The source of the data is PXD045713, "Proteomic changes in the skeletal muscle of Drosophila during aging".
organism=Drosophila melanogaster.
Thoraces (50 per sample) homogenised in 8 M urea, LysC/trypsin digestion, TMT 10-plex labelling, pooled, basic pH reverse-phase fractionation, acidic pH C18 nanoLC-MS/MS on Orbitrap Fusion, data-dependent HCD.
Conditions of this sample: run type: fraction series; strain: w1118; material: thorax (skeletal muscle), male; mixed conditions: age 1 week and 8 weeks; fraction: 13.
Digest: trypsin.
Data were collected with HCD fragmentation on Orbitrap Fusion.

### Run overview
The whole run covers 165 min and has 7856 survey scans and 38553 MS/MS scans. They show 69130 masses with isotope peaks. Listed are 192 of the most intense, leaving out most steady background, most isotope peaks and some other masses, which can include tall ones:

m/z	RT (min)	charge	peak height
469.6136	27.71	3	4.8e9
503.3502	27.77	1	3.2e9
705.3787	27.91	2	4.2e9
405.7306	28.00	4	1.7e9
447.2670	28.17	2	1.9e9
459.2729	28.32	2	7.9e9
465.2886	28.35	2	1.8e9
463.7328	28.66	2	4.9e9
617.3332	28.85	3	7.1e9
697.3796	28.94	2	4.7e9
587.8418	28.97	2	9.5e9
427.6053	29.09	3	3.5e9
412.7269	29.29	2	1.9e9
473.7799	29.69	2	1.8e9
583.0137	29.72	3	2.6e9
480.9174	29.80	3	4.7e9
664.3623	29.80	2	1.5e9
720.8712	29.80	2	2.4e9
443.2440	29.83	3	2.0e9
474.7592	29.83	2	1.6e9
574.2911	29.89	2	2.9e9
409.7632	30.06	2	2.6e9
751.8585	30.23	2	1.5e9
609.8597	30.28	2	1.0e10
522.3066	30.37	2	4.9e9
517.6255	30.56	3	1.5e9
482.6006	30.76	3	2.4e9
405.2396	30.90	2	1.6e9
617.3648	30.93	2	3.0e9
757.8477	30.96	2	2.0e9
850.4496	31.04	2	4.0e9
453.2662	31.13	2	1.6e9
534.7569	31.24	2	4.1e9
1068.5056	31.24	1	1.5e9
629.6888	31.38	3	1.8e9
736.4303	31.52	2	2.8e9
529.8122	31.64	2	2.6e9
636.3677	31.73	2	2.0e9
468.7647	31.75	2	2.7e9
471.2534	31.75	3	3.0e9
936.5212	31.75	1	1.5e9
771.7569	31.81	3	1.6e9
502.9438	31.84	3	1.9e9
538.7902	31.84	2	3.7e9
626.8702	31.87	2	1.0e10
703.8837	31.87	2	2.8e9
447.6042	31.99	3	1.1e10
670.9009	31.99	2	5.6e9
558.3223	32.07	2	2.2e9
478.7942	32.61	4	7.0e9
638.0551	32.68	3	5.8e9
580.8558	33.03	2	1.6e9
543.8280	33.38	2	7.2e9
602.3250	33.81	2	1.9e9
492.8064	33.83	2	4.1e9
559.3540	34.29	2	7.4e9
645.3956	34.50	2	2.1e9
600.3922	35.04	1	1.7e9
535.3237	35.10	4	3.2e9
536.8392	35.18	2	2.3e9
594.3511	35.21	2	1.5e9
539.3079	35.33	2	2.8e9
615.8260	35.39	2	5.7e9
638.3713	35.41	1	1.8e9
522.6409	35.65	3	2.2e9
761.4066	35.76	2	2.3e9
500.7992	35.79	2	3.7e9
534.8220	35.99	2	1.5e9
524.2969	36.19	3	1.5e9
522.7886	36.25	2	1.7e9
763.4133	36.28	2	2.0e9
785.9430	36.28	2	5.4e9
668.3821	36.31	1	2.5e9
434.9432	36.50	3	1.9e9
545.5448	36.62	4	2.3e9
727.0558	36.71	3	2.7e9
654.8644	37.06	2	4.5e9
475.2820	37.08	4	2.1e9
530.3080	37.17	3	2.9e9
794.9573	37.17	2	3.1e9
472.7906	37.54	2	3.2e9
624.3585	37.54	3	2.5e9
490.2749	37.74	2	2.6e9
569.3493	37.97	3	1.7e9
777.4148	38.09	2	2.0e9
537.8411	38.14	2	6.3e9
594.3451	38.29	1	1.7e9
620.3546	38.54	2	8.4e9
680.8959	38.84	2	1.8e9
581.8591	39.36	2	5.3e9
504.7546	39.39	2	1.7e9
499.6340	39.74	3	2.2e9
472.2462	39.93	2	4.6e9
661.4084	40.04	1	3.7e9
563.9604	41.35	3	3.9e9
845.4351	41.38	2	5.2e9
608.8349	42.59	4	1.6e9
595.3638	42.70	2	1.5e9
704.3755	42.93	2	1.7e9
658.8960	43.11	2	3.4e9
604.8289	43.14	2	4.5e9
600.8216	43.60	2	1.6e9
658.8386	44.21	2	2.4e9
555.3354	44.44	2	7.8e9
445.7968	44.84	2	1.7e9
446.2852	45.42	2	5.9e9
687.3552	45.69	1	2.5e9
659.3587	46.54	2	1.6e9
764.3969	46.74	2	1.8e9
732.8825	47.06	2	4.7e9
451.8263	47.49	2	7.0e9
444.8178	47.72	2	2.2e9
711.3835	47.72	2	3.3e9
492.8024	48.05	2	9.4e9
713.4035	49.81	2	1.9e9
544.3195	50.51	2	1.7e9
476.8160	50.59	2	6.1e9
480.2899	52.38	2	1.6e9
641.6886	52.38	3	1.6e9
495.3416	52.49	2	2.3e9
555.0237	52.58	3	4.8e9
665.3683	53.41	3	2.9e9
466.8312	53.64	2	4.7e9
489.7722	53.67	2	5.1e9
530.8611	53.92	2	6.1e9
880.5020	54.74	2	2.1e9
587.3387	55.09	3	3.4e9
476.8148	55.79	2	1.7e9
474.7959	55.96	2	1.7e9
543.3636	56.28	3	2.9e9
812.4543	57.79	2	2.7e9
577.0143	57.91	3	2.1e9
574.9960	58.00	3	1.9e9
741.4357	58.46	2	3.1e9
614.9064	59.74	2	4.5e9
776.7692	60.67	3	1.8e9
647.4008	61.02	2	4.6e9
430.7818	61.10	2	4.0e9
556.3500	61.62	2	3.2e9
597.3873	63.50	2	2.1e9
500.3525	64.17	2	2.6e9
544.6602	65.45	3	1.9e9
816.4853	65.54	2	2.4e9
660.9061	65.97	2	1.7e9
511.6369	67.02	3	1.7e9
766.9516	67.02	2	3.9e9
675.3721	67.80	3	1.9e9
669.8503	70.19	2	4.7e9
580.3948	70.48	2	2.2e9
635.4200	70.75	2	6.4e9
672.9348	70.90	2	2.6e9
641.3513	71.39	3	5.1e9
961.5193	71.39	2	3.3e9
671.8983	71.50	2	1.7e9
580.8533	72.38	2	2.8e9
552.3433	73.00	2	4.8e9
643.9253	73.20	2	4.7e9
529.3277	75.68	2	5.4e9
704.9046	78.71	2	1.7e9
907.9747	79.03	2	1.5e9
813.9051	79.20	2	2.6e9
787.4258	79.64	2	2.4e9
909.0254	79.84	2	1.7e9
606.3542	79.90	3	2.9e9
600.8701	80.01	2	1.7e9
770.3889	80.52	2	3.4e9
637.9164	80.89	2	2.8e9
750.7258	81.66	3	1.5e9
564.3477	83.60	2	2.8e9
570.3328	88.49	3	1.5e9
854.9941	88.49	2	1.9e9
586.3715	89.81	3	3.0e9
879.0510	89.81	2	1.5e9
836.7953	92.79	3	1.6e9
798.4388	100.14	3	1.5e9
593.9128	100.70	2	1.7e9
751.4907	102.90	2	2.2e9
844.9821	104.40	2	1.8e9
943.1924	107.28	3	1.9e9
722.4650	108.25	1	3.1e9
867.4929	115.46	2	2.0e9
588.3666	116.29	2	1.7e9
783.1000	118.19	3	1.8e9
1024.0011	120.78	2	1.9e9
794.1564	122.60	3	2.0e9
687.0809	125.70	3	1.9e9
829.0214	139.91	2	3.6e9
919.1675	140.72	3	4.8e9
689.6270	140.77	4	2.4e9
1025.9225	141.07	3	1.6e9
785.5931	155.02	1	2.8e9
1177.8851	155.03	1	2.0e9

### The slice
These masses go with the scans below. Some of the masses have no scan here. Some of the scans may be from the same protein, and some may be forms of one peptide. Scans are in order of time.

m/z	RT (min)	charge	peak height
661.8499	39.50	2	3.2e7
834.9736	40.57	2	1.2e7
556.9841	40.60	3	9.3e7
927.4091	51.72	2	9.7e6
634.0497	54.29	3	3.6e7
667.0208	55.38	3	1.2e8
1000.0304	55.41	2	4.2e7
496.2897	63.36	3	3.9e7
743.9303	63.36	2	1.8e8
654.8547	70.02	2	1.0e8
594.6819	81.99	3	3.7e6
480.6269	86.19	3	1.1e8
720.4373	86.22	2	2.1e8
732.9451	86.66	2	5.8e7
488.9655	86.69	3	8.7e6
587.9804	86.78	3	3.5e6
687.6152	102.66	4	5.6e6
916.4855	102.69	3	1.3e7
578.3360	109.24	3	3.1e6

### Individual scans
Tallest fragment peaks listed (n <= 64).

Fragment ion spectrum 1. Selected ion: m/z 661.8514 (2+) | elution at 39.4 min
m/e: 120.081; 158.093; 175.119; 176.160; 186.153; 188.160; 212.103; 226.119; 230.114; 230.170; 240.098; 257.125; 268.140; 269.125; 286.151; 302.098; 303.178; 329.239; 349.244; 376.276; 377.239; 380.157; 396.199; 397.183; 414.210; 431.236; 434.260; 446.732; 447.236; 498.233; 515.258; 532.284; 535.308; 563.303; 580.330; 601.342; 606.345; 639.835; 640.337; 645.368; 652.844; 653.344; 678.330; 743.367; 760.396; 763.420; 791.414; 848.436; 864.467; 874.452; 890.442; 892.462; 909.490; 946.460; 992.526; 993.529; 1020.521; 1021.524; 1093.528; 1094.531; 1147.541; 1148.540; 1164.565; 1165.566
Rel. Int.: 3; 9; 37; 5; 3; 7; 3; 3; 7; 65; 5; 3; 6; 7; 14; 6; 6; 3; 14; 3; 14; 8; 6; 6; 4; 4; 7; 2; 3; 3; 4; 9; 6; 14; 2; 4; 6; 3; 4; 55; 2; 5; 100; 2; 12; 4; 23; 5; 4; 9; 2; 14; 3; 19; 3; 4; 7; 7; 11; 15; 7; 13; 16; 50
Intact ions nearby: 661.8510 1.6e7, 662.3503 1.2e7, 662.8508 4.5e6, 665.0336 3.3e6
Likeliest peptide: (tmt)-FGEDITQQR, firm, 99%
Explained peaks: imm(F) = 120.081 | y1-NH3 = 158.093 | y1 = 175.119 | internal TQ-H2O = 212.103 | internal TQ = 230.114 | whole tag = 230.170 | internal QQ = 257.125 | y2-NH3 = 286.151 | internal GED = 302.098 | y2 = 303.178 | a1 = 349.244 | b1 = 377.239 | y3-NH3 = 414.210 | y3 = 431.236 | b2 = 434.260 | y4-NH3 = 515.258 | y4 = 532.284 | a3 = 535.308 | b3 = 563.303 | y5 = 645.368 | precursor-H2O++ = 652.844 | b4 = 678.330 | y6-NH3 = 743.367 | y6 = 760.396 | a5 = 763.420 | b5 = 791.414 | a6 = 864.467 | b6-H2O = 874.452 | b6 = 892.462 | y8 = 946.460 | a7 = 992.526 | b7 = 1020.521 | b7 isotope = 1021.524

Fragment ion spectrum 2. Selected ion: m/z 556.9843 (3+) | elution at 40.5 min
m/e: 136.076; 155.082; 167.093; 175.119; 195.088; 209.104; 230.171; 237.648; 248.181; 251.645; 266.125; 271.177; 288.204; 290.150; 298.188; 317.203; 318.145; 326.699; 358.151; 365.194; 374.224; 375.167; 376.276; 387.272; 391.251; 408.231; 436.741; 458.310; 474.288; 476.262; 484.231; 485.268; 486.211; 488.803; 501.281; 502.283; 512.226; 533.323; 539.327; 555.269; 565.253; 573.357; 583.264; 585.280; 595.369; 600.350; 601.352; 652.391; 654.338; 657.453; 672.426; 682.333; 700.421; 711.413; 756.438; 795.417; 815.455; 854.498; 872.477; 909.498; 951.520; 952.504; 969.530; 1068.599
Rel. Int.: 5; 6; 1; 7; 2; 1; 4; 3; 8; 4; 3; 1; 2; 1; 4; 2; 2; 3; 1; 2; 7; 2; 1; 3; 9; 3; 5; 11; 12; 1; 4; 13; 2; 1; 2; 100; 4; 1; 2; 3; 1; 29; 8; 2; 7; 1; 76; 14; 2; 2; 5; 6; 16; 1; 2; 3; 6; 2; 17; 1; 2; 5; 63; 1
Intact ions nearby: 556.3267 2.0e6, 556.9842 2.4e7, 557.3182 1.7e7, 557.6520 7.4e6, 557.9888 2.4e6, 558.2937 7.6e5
Likeliest peptide: (tmt)-SGQVVPGYGHAVLR, firm, 99%
Explained peaks: imm(Y) = 136.076 | internal PG = 155.082 | internal GH-CO = 167.093 | y1 = 175.119 | internal GH = 195.088 | internal HA = 209.104 | whole tag = 230.171 | internal GHA = 266.125 | y2-NH3 = 271.177 | y2 = 288.204 | y5++ = 298.188 | b1 = 317.203 | internal PGY = 318.145 | y6++ = 326.699 | internal YGH = 358.151 | internal GHAV = 365.194 | b2 = 374.224 | internal PGYG = 375.167 | y3 = 387.272 | y7++ = 408.231 | y8++ = 436.741 | y4 = 458.310 | a3 = 474.288 | y9++ = 485.268 | b3 = 502.283 | internal PGYGH = 512.226 | a4 = 573.357 | internal PGYGHA = 583.264 | y5 = 595.369 | b4 = 601.352 | y6 = 652.391 | a5 = 672.426 | b5 = 700.421 | y7 = 815.455 | b7 = 854.498 | y8 = 872.477 | y9-NH3 = 952.504 | y9 = 969.530 | y10 = 1068.599

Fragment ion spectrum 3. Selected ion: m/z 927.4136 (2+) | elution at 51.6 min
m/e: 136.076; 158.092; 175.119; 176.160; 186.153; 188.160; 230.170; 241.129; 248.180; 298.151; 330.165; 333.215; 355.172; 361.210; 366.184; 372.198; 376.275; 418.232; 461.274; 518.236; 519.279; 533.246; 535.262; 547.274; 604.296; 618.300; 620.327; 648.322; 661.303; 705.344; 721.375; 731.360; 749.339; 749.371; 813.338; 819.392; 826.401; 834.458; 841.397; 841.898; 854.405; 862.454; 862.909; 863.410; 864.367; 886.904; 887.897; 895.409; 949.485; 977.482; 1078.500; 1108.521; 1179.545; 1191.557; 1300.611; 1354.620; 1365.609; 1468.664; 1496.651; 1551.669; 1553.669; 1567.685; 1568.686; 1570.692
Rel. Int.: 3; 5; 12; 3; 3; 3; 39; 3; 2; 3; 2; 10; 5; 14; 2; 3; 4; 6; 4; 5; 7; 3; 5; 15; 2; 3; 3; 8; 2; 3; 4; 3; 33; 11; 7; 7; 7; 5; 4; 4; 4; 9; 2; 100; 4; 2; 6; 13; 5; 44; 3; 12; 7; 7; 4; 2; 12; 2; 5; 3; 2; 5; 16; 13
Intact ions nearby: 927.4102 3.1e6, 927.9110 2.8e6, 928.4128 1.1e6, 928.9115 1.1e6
Likeliest peptide: (tmt)-MGETTIDMM(ox)YGGM(ox)R, good, 85%; or (tmt)-MGETTIDM(ox)M(ox)YGGMR, speculative, 10%
Positional isomers that this scan does not fully resolve.
Explained peaks, taking the likeliest candidate: imm(Y) = 136.076 | y1-NH3 = 158.092 | y1 = 175.119 | whole tag = 230.170 | internal TID = 330.165 | a1 = 333.215 | b1 = 361.210 | y4-CH4SO = 372.198 | b2 = 418.232 | a3 = 519.279 | y5-CH4SO = 535.262 | b3 = 547.274 | a4 = 620.327 | b4 = 648.322 | a5 = 721.375 | b5-H2O = 731.360 | b5 = 749.371 | y7-CH4SO = 813.338 | a6 = 834.458 | b6 = 862.454 | precursor-CH4SO++ = 895.409 | a7 = 949.485 | b7 = 977.482 | b8 = 1108.521 | b9-CH4SO = 1191.557 | b10-CH4SO = 1354.620 | b12-CH4SO = 1468.664

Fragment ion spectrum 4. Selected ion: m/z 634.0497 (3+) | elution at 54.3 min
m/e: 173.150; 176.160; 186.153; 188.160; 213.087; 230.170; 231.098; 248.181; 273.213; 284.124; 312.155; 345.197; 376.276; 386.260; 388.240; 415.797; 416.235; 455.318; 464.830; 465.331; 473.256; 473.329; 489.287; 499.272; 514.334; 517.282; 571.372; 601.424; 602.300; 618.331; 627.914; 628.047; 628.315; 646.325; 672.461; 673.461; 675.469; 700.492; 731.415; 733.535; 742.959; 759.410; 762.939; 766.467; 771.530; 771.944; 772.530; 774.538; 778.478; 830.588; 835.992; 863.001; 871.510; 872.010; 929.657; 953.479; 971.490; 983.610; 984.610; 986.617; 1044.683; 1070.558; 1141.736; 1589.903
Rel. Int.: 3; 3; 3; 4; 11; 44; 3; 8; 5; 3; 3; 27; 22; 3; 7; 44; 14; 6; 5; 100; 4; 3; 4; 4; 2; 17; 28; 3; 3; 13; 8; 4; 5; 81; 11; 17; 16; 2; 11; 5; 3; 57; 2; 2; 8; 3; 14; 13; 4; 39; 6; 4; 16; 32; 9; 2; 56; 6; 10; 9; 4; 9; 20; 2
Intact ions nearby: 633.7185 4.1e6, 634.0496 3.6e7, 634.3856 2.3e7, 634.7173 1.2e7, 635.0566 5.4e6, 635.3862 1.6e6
Likeliest peptide: (tmt)-DATELPDVPK(tmt)K(tmt), firm, 99%
Explained peaks: internal PD = 213.087 | whole tag = 230.170 | internal TE = 231.098 | internal PDV = 312.155 | b1 = 345.197 | y1 = 376.276 | a2 = 388.240 | y3++ = 415.797 | b2 = 416.235 | internal PK(tmt) = 455.318 | y4++ = 465.331 | a3 = 489.287 | b3-H2O = 499.272 | y5-NH3++ = 514.334 | b3 = 517.282 | y6++ = 571.372 | a4 = 618.331 | y7++ = 627.914 | precursor-H2O+++ = 628.047 | b4-H2O = 628.315 | b4 = 646.325 | a5 = 731.415 | y2 = 733.535 | y9++ = 742.959 | b5 = 759.410 | b10++ = 762.939 | internal PDVPK(tmt) = 766.467 | y10++ = 778.478 | y3 = 830.588 | y4 = 929.657 | b7-H2O = 953.479 | b7 = 971.490 | y5 = 1044.683 | b8 = 1070.558 | y6 = 1141.736

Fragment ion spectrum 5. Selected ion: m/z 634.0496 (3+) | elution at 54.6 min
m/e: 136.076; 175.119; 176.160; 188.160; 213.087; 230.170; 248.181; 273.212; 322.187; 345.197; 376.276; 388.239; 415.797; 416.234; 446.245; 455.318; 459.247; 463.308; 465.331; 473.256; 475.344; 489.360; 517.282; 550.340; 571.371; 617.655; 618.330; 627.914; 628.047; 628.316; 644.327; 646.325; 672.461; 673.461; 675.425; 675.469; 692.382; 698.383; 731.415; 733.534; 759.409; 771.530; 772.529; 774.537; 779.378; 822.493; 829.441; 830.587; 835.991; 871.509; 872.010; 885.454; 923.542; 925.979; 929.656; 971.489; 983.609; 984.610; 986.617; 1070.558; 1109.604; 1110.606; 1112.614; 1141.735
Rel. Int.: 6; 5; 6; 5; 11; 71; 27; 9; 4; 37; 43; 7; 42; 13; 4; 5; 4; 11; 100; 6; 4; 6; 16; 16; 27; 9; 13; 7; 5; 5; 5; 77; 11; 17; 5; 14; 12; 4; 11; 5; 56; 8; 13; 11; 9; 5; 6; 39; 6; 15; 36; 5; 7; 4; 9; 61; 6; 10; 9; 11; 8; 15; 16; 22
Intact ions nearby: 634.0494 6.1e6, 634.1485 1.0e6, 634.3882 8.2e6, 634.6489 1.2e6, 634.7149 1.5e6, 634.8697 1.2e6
Same precursor as scan 4 and at about the same time. Shared peaks include scan 4's y2, y3, y3++, y4, y4++, y6, y6++ and y7++.
Likeliest peptide: (tmt)-DATELPDVPK(tmt)K(tmt), firm, 99%
Explained peaks: internal PD = 213.087 | whole tag = 230.170 | b1 = 345.197 | y1 = 376.276 | a2 = 388.239 | y3++ = 415.797 | b2 = 416.234 | internal PK(tmt) = 455.318 | y4++ = 465.331 | b3 = 517.282 | y6++ = 571.371 | a4 = 618.330 | y7++ = 627.914 | precursor-H2O+++ = 628.047 | b4-H2O = 628.316 | b4 = 646.325 | a5 = 731.415 | y2 = 733.534 | b5 = 759.409 | y3 = 830.587 | y4 = 929.656 | b7 = 971.489 | b8 = 1070.558 | y6 = 1141.735

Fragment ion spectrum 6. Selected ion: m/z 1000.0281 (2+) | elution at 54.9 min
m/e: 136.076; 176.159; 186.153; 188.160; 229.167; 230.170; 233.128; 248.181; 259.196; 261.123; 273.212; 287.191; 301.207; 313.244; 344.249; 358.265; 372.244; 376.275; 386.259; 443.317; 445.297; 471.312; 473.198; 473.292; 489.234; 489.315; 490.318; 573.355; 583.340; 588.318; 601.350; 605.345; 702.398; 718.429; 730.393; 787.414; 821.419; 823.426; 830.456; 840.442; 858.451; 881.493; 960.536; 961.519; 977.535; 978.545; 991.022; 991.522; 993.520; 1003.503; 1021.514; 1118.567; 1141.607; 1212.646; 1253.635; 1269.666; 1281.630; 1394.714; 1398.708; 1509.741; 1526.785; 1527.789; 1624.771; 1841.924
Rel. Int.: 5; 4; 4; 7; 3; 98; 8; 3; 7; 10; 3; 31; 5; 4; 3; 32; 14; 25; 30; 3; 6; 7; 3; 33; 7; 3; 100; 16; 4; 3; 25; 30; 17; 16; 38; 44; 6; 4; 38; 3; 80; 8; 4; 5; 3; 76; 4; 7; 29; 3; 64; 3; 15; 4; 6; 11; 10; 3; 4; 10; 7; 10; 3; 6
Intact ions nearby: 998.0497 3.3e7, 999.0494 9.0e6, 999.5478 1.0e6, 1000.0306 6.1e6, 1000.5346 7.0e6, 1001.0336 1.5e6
Likeliest peptide: (tmt)-GVSQEGAYPYIDNK(tmt), firm, 99%
Explained peaks: imm(Y) = 136.076 | whole tag = 230.170 | internal YP-CO = 233.128 | a1 = 259.196 | internal YP = 261.123 | b1 = 287.191 | a2 = 358.265 | y1 = 376.275 | b2 = 386.259 | a3 = 445.297 | b3 = 473.292 | internal PYID = 489.234 | y2 = 490.318 | a4 = 573.355 | b4-H2O = 583.340 | y3-NH3 = 588.318 | b4 = 601.350 | y3 = 605.345 | a5 = 702.398 | y4 = 718.429 | b5 = 730.393 | b6 = 787.414 | a7 = 830.456 | b7-H2O = 840.442 | b7 = 858.451 | y5 = 881.493 | y6-H2O = 960.536 | y6-NH3 = 961.519 | y6 = 978.545 | precursor-H2O++ = 991.022 | precursor-NH3++ = 991.522 | a8 = 993.520 | b8-H2O = 1003.503 | b8 = 1021.514 | b9 = 1118.567 | y7 = 1141.607 | y8 = 1212.646 | a10 = 1253.635 | y9 = 1269.666 | b10 = 1281.630 | b11 = 1394.714 | y10 = 1398.708 | b12 = 1509.741

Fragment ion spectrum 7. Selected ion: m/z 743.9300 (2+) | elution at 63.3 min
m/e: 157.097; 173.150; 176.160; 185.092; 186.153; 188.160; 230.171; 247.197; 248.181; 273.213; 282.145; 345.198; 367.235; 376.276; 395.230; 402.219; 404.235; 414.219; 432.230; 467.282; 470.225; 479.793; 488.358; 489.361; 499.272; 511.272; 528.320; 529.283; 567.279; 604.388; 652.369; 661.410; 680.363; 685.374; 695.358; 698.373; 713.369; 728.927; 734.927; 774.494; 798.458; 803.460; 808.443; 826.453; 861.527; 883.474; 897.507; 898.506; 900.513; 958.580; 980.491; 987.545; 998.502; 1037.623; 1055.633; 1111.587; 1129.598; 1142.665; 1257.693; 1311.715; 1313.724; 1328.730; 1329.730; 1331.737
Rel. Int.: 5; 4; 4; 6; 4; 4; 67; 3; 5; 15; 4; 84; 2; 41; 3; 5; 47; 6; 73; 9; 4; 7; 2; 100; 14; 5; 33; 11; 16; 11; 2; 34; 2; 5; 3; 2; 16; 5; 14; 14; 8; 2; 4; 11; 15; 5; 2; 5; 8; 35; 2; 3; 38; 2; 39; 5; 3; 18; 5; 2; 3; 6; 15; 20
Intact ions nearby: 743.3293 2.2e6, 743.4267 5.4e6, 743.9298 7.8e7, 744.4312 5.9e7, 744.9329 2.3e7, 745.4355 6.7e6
Likeliest peptide: (tmt)-DSPPSLGDLK(tmt), firm, 99%
Explained peaks: internal SP-CO = 157.097 | internal SP = 185.092 | whole tag = 230.171 | internal SPP = 282.145 | b1 = 345.198 | y1 = 376.276 | internal PPSL = 395.230 | a2 = 404.235 | b2-H2O = 414.219 | b2 = 432.230 | internal PSLGD = 470.225 | y7++ = 479.793 | y2 = 489.361 | b3-H2O = 511.272 | y8++ = 528.320 | b3 = 529.283 | internal PPSLGD = 567.279 | y3 = 604.388 | y4 = 661.410 | a5 = 685.374 | b5-H2O = 695.358 | b5 = 713.369 | precursor-H2O++ = 734.927 | y5 = 774.494 | a6 = 798.458 | b6-H2O = 808.443 | b6 = 826.453 | y6 = 861.527 | b7 = 883.474 | y7 = 958.580 | b8-H2O = 980.491 | b8 = 998.502 | y8-H2O = 1037.623 | y8 = 1055.633 | b9 = 1111.587 | y9 = 1142.665

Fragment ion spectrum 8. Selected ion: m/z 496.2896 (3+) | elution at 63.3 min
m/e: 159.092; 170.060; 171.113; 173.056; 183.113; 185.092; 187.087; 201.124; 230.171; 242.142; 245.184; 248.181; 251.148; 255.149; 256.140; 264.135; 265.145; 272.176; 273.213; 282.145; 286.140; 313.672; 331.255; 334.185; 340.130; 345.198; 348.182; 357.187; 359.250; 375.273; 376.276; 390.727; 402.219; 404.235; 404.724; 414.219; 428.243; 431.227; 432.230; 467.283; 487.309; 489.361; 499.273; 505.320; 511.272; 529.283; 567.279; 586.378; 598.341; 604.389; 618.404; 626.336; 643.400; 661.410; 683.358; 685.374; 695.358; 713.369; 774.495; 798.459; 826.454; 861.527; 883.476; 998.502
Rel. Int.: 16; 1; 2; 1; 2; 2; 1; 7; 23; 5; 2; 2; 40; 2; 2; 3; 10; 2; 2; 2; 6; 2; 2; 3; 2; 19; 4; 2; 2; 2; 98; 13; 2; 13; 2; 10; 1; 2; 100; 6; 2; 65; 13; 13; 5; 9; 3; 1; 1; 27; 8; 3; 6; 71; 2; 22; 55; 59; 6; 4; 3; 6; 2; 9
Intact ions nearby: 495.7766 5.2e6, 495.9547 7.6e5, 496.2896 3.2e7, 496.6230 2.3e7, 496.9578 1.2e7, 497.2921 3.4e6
Same neutral mass as scan 7, in a different charge state and at about the same time. Recurring here: scan 7's b7, b8, y1, y2, y3, y4, y5 and y6.
Likeliest peptide: (tmt)-DSPPSLGDLK(tmt), firm, 99%
Explained peaks: internal LG = 171.113 | internal GD = 173.056 | internal SL-H2O = 183.113 | internal SP = 185.092 | internal SL = 201.124 | whole tag = 230.171 | y2++ = 245.184 | internal SPP-H2O = 264.135 | internal SPP = 282.145 | internal LGD = 286.140 | b1 = 345.198 | y1-NH3 = 359.250 | y1 = 376.276 | a2 = 404.235 | b2-H2O = 414.219 | b2 = 432.230 | y2 = 489.361 | b3-H2O = 511.272 | b3 = 529.283 | internal PPSLGD = 567.279 | y3-H2O = 586.378 | a4 = 598.341 | y3 = 604.389 | b4 = 626.336 | y4-H2O = 643.400 | y4 = 661.410 | a5 = 685.374 | b5-H2O = 695.358 | b5 = 713.369 | y5 = 774.495 | a6 = 798.459 | b6 = 826.454 | y6 = 861.527 | b7 = 883.476 | b8 = 998.502

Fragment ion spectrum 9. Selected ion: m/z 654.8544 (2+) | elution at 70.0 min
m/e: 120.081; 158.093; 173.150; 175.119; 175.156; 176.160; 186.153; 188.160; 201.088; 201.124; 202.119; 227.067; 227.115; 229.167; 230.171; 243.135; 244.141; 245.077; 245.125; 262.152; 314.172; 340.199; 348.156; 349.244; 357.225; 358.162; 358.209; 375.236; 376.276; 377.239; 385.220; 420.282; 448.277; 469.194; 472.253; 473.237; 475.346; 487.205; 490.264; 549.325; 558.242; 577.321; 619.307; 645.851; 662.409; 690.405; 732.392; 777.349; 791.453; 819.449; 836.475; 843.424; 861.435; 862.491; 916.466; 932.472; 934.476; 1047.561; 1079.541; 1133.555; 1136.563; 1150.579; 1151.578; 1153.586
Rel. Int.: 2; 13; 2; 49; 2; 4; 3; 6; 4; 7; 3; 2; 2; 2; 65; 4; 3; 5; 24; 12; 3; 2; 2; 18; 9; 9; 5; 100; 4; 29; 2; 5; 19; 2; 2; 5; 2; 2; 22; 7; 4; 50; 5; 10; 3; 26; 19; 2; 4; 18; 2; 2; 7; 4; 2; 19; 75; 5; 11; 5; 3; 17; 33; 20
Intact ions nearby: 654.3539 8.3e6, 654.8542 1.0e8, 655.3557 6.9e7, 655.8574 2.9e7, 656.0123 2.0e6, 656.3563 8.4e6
Likeliest peptide: (tmt)-FAELEDISR, firm, 99%
Explained peaks: imm(F) = 120.081 | y1-NH3 = 158.093 | y1 = 175.119 | internal AE = 201.088 | internal IS = 201.124 | internal ED-H2O = 227.067 | whole tag = 230.171 | internal EL = 243.135 | y2-H2O = 244.141 | internal ED = 245.077 | y2-NH3 = 245.125 | y2 = 262.152 | internal AEL = 314.172 | a1 = 349.244 | y3-H2O = 357.225 | internal LED = 358.162 | y3-NH3 = 358.209 | y3 = 375.236 | b1 = 377.239 | a2 = 420.282 | b2 = 448.277 | y4-H2O = 472.253 | y4-NH3 = 473.237 | internal ELED = 487.205 | y4 = 490.264 | a3 = 549.325 | b3 = 577.321 | y5 = 619.307 | precursor-H2O++ = 645.851 | a4 = 662.409 | b4 = 690.405 | y6 = 732.392 | a5 = 791.453 | b5 = 819.449 | y7-H2O = 843.424 | y7 = 861.435 | b6-H2O = 916.466 | y8 = 932.472 | b6 = 934.476 | b7 = 1047.561

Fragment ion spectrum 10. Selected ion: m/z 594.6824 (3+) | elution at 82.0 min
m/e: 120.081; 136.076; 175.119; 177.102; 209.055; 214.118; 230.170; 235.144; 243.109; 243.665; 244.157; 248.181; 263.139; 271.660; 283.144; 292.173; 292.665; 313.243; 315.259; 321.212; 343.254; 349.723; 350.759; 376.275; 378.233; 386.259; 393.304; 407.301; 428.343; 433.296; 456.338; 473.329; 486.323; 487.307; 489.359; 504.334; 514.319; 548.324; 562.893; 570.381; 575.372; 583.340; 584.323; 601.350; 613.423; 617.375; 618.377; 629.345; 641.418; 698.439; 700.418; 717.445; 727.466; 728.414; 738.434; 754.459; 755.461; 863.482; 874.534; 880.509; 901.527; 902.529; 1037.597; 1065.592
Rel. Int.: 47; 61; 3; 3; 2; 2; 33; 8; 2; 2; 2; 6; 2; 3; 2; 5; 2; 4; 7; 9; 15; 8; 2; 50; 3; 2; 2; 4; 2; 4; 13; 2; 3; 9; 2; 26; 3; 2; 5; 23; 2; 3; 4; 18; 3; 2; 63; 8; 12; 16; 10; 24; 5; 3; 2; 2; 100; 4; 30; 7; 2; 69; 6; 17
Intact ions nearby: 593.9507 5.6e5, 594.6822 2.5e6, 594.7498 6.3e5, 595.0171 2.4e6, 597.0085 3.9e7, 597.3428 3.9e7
Likeliest peptide: (tmt)-IINAGGFYVNQK(tmt), firm, 99%
Explained peaks: imm(F) = 120.081 | imm(Y) = 136.076 | internal VN = 214.118 | whole tag = 230.170 | internal YV-CO = 235.144 | internal NQ = 243.109 | y2-NH3++ = 244.157 | internal YV = 263.139 | a1 = 315.259 | b1 = 343.254 | y1 = 376.275 | a2 = 428.343 | b2 = 456.338 | y2-H2O = 486.323 | y2-NH3 = 487.307 | y2 = 504.334 | b3 = 570.381 | y3-NH3 = 601.350 | a4 = 613.423 | y3 = 618.377 | b4 = 641.418 | b5 = 698.439 | y4-NH3 = 700.418 | y4 = 717.445 | a6 = 727.466 | b6-NH3 = 738.434 | b6 = 755.461 | y5-NH3 = 863.482 | a7 = 874.534 | y5 = 880.509 | b7 = 902.529 | a8 = 1037.597 | b8 = 1065.592

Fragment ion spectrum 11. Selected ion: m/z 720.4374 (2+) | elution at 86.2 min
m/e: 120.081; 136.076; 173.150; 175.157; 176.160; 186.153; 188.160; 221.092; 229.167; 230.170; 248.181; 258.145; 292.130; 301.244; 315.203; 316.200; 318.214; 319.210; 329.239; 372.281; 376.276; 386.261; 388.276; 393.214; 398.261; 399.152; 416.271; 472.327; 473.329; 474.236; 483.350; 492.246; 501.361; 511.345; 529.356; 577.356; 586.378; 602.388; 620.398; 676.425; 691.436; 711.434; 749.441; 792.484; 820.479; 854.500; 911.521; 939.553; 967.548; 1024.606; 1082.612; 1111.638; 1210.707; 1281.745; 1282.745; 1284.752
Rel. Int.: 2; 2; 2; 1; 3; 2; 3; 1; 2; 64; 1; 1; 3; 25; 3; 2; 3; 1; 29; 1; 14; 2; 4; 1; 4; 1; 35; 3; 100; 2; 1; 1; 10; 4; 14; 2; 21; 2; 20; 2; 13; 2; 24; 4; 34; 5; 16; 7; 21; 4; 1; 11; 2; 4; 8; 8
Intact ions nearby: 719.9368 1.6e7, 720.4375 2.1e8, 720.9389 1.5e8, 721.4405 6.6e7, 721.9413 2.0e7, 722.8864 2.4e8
Likeliest peptide: (tmt)-VSIGYAFPK(tmt), firm, 99%
Explained peaks: imm(F) = 120.081 | imm(Y) = 136.076 | internal GY = 221.092 | whole tag = 230.170 | internal SIG = 258.145 | internal GYA = 292.130 | a1 = 301.244 | b1 = 329.239 | y1 = 376.276 | a2 = 388.276 | b2-H2O = 398.261 | b2 = 416.271 | y2 = 473.329 | a3 = 501.361 | b3-H2O = 511.345 | b3 = 529.356 | b4 = 586.378 | y3-H2O = 602.388 | y3 = 620.398 | y4 = 691.436 | precursor-H2O++ = 711.434 | b5 = 749.441 | a6 = 792.484 | b6 = 820.479 | y5 = 854.500 | y6 = 911.521 | a7 = 939.553 | b7 = 967.548 | y7 = 1024.606 | y8 = 1111.638

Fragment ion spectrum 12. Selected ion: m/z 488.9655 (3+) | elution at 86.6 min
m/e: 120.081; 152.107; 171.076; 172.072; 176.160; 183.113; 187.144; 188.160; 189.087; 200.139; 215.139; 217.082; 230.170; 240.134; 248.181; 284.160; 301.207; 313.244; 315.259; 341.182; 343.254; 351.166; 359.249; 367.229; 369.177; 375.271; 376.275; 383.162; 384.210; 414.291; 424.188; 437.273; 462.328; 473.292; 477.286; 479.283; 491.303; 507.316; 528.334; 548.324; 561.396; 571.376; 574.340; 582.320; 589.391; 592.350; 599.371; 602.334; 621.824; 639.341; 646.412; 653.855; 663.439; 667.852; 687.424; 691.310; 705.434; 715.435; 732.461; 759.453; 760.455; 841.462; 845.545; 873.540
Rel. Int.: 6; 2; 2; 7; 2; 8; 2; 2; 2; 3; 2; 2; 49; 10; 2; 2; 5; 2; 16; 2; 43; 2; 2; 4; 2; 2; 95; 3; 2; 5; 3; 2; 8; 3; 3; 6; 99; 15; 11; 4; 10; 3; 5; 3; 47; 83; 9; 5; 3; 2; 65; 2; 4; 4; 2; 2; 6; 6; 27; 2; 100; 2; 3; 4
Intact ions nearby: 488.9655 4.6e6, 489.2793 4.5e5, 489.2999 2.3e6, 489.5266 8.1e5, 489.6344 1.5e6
Likeliest peptide: (tmt)-IFVGNLTDK(tmt), firm, 99%
Explained peaks: imm(F) = 120.081 | internal GN = 172.072 | internal LT-CO = 187.144 | internal TD-CO = 189.087 | internal LT = 215.139 | internal TD = 217.082 | whole tag = 230.170 | a1 = 315.259 | b1 = 343.254 | y1-NH3 = 359.249 | y1 = 376.275 | a2 = 462.328 | y2-H2O = 473.292 | y7-H2O++ = 479.283 | y2 = 491.303 | a3 = 561.396 | b3-H2O = 571.376 | y3-H2O = 574.340 | b3 = 589.391 | y3 = 592.350 | b4 = 646.412 | y4-H2O = 687.424 | y4 = 705.434 | a5 = 732.461 | b5 = 760.455 | a6 = 845.545 | b6 = 873.540

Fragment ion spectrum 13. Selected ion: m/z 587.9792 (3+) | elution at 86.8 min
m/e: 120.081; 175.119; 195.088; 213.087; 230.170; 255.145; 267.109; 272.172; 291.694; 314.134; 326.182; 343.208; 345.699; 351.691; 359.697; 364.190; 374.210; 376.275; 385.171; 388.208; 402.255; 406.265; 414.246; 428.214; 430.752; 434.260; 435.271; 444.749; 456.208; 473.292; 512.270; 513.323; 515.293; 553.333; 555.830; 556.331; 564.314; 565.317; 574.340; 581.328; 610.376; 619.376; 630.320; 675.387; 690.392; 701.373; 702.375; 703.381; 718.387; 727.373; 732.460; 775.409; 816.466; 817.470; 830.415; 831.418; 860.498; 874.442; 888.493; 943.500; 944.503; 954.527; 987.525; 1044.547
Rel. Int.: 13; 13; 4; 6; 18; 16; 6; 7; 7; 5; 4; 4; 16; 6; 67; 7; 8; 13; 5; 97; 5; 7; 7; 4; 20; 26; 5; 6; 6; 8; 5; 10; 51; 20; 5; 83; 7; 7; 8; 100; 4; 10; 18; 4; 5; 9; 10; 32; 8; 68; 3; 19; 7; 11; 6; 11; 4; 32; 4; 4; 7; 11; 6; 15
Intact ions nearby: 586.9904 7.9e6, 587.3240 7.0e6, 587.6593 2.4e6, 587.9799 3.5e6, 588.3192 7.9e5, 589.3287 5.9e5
Likeliest peptide: (tmt)-GFFHGIFPDTAAPR, firm, 99%
Explained peaks: imm(F) = 120.081 | y1 = 175.119 | internal HG = 195.088 | internal PD = 213.087 | whole tag = 230.170 | y2-NH3 = 255.145 | y2 = 272.172 | internal PDT = 314.134 | y3-NH3 = 326.182 | y3 = 343.208 | b4++ = 359.697 | y7++ = 364.190 | internal PDTA = 385.171 | b5++ = 388.208 | a2 = 406.265 | y4 = 414.246 | b2 = 434.260 | b6++ = 444.749 | internal PDTAA = 456.208 | y5 = 515.293 | a3 = 553.333 | b3 = 581.328 | y6 = 630.320 | a4 = 690.392 | b4 = 718.387 | y7 = 727.373 | b5 = 775.409 | a6 = 860.498 | y8 = 874.442 | b6 = 888.493 | y9 = 987.525 | y10 = 1044.547
Likely also present: (tmt)-ATATELLEHEFIR, 3+, precursor 586.99. Ions: b2 = 402.255 | y3 = 435.271 | b3 = 473.292 | y4 = 564.314 | b4 = 574.340 | y5 = 701.373 | b5 = 703.381 | b6 = 816.466 | y6 = 830.415 | y7 = 943.500

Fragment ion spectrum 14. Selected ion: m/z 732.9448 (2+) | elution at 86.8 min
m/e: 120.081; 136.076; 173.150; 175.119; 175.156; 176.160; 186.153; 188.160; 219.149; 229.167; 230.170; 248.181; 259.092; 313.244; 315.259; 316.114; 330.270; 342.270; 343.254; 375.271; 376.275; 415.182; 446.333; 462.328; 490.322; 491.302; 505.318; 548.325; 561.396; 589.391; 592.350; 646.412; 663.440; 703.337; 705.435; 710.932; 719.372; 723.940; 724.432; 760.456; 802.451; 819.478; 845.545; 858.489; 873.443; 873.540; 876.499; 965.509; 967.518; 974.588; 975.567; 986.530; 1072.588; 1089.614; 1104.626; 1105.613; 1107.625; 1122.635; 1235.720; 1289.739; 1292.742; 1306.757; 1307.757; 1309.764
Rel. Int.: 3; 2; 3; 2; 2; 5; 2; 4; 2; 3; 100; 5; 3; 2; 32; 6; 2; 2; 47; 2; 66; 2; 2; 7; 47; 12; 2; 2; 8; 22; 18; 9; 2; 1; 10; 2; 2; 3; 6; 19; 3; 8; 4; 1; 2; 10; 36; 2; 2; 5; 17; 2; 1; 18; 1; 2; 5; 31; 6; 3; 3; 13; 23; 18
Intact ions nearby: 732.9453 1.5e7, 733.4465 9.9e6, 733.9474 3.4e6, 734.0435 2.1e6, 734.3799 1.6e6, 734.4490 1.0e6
The same neutral mass as scan 12, at another charge and at about the same time. The peaks in common include scan 12's b3, b4, b5, b6, y1, y2, y3 and y4.
Likeliest peptide: (tmt)-IFVGNLTDK(tmt), firm, 99%
Explained peaks: imm(F) = 120.081 | whole tag = 230.170 | a1 = 315.259 | b1 = 343.254 | y1 = 376.275 | a2 = 462.328 | b2 = 490.322 | y2 = 491.302 | a3 = 561.396 | b3 = 589.391 | y3 = 592.350 | b4 = 646.412 | y4 = 705.435 | precursor-H2O++ = 723.940 | precursor-NH3++ = 724.432 | b5 = 760.456 | y5-NH3 = 802.451 | y5 = 819.478 | a6 = 845.545 | y6-H2O = 858.489 | b6 = 873.540 | y6 = 876.499 | b7 = 974.588 | y7 = 975.567 | b8-NH3 = 1072.588 | b8 = 1089.614 | y8-H2O = 1104.626 | y8-NH3 = 1105.613 | y8 = 1122.635

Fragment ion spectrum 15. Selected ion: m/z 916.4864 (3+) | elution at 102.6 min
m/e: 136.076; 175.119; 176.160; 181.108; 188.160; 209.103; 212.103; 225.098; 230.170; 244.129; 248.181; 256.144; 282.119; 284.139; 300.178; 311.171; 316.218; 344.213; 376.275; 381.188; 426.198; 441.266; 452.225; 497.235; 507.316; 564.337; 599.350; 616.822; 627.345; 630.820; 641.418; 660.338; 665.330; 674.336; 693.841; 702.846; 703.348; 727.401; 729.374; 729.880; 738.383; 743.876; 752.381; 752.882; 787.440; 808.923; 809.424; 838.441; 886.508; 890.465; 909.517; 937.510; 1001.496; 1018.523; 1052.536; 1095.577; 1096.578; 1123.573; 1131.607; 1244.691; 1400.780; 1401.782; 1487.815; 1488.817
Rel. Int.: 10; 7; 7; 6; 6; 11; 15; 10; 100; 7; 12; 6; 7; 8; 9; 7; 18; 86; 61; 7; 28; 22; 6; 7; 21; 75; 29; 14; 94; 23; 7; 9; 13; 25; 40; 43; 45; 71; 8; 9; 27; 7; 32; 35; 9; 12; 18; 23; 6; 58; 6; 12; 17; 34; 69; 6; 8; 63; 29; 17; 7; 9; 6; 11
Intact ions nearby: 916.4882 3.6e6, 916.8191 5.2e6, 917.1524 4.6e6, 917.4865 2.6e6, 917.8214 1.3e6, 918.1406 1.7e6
Likeliest peptide: (tmt)-NPWPNVDAHSGVLLQYYGMK(tmt), firm, 99%
Explained peaks: imm(Y) = 136.076 | internal AH-CO = 181.108 | internal AH = 209.103 | internal PN = 212.103 | internal HS = 225.098 | whole tag = 230.170 | internal SGV = 244.129 | internal PW-CO = 256.144 | internal HSG = 282.119 | internal PW = 284.139 | internal PNV = 311.171 | a1 = 316.218 | b1 = 344.213 | y1 = 376.275 | internal HSGV = 381.188 | internal PNVD = 426.198 | b2 = 441.266 | internal PNVDA = 497.235 | y2 = 507.316 | y3 = 564.337 | a3 = 599.350 | b3 = 627.345 | b9++ = 630.820 | b10-H2O++ = 665.330 | b10++ = 674.336 | b11-H2O++ = 693.841 | b11++ = 702.846 | b11++ isotope = 703.348 | y4 = 727.401 | b12++ = 752.381 | b12++ isotope = 752.882 | b13++ = 808.923 | b13++ isotope = 809.424 | b5 = 838.441 | y5 = 890.465 | a6 = 909.517 | b6 = 937.510 | y6-NH3 = 1001.496 | y6 = 1018.523 | b7 = 1052.536 | a8 = 1095.577 | a8 isotope = 1096.578 | b8 = 1123.573 | y7 = 1131.607 | y8 = 1244.691 | y10 = 1400.780 | y10 isotope = 1401.782 | y11 = 1487.815 | y11 isotope = 1488.817

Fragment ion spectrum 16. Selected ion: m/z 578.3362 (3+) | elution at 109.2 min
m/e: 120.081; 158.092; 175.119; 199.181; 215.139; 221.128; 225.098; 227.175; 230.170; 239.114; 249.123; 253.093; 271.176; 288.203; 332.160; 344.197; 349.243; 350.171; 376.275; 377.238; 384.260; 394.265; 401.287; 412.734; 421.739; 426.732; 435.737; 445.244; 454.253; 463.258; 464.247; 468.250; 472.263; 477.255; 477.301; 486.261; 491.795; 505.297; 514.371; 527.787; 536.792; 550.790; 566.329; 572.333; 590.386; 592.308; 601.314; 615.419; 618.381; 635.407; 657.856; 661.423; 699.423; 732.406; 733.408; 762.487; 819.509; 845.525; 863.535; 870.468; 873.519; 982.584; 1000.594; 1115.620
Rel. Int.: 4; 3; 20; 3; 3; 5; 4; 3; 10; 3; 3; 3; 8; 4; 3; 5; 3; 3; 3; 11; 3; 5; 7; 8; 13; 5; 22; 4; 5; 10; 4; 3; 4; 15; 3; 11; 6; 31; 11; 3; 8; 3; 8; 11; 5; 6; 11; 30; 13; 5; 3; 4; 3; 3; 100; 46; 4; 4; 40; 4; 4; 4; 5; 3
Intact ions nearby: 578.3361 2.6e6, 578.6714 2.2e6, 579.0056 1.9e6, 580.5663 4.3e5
Likeliest peptide: (tmt)-FQLDHTFTLIIR, firm, 99%
Explained peaks: imm(F) = 120.081 | y1-NH3 = 158.092 | y1 = 175.119 | internal LI-CO = 199.181 | internal TL = 215.139 | internal TF-CO = 221.128 | internal DH-CO = 225.098 | internal LI = 227.175 | whole tag = 230.170 | internal HT = 239.114 | internal TF = 249.123 | internal DH = 253.093 | y2-NH3 = 271.176 | y2 = 288.203 | internal TFT-H2O = 332.160 | a1 = 349.243 | internal TFT = 350.171 | b1 = 377.238 | y3-NH3 = 384.260 | y3 = 401.287 | b5-H2O++ = 426.732 | b5++ = 435.737 | internal TFTL = 463.258 | b6-H2O++ = 477.255 | a2 = 477.301 | b6++ = 486.261 | y8-H2O++ = 491.795 | b2 = 505.297 | y4 = 514.371 | b7-H2O++ = 550.790 | precursor-H2O+++ = 572.333 | a3 = 590.386 | b8-H2O++ = 601.314 | y5 = 615.419 | b3 = 618.381 | b9-H2O++ = 657.856 | b4 = 733.408 | y6 = 762.487 | y7-H2O = 845.525 | y7 = 863.535 | b5 = 870.468 | y8-H2O = 982.584 | y8 = 1000.594 | y9 = 1115.620

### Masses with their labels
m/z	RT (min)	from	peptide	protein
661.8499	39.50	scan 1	(tmt)-FGEDITQQR	Tbc1d8-9
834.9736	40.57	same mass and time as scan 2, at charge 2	(tmt)-SGQVVPGYGHAVLR	Cs1
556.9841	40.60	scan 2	(tmt)-SGQVVPGYGHAVLR	Cs1
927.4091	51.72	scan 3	(tmt)-MGETTIDMM(ox)YGGM(ox)R (site uncertain)	Cs1
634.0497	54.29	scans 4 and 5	(tmt)-DATELPDVPK(tmt)K(tmt)	Rpn3
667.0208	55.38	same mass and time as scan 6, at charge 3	(tmt)-GVSQEGAYPYIDNK(tmt)	CtsK2
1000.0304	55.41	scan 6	(tmt)-GVSQEGAYPYIDNK(tmt)	CtsK2
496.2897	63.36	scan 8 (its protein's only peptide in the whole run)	(tmt)-DSPPSLGDLK(tmt)	IP12282p (Q9VBT4) (rests on one peptide)
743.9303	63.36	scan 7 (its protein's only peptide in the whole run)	(tmt)-DSPPSLGDLK(tmt)	IP12282p (Q9VBT4) (rests on one peptide)
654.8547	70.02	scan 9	(tmt)-FAELEDISR	Tbc1d8-9
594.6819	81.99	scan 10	(tmt)-IINAGGFYVNQK(tmt)	TyrRS-m
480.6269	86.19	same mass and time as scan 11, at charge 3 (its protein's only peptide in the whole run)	(tmt)-VSIGYAFPK(tmt)	Uncharacterized protein, isoform A (Q9VV17) (rests on one peptide)
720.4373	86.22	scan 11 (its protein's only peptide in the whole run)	(tmt)-VSIGYAFPK(tmt)	Uncharacterized protein, isoform A (Q9VV17) (rests on one peptide)
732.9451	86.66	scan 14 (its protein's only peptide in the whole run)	(tmt)-IFVGNLTDK(tmt)	lark (rests on one peptide)
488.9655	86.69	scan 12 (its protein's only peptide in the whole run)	(tmt)-IFVGNLTDK(tmt)	lark (rests on one peptide)
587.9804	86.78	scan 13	(tmt)-GFFHGIFPDTAAPR	TyrRS-m
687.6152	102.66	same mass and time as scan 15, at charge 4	(tmt)-NPWPNVDAHSGVLLQYYGMK(tmt)	Cs1
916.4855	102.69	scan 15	(tmt)-NPWPNVDAHSGVLLQYYGMK(tmt)	Cs1
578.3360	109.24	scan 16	(tmt)-FQLDHTFTLIIR	Rpn3

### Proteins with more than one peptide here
- Scans 1 and 9: 2 peptides of GH16847p (Tbc1d8-9, Q9VP46). These scans cover residues 193-201 and 725-733 of its 1291 residues.
- Scans 2, 3 and 15: 3 peptides of Probable citrate synthase, mitochondrial (Cs1, Q9W401). These scans cover residues 61-74, 339-352 and 397-416 of its 464 residues.
- Scans 4, 5 and 16: 2 peptides of Probable 26S proteasome non-ATPase regulatory subunit 3 (Rpn3, P25161). These scans cover residues 103-113 and 347-358 of its 494 residues.
- Scans 10 and 13: 2 peptides of Tyrosine--tRNA ligase, mitochondrial (TyrRS-m, Q9W107). These scans cover residues 35-48 and 417-428 of its 464 residues.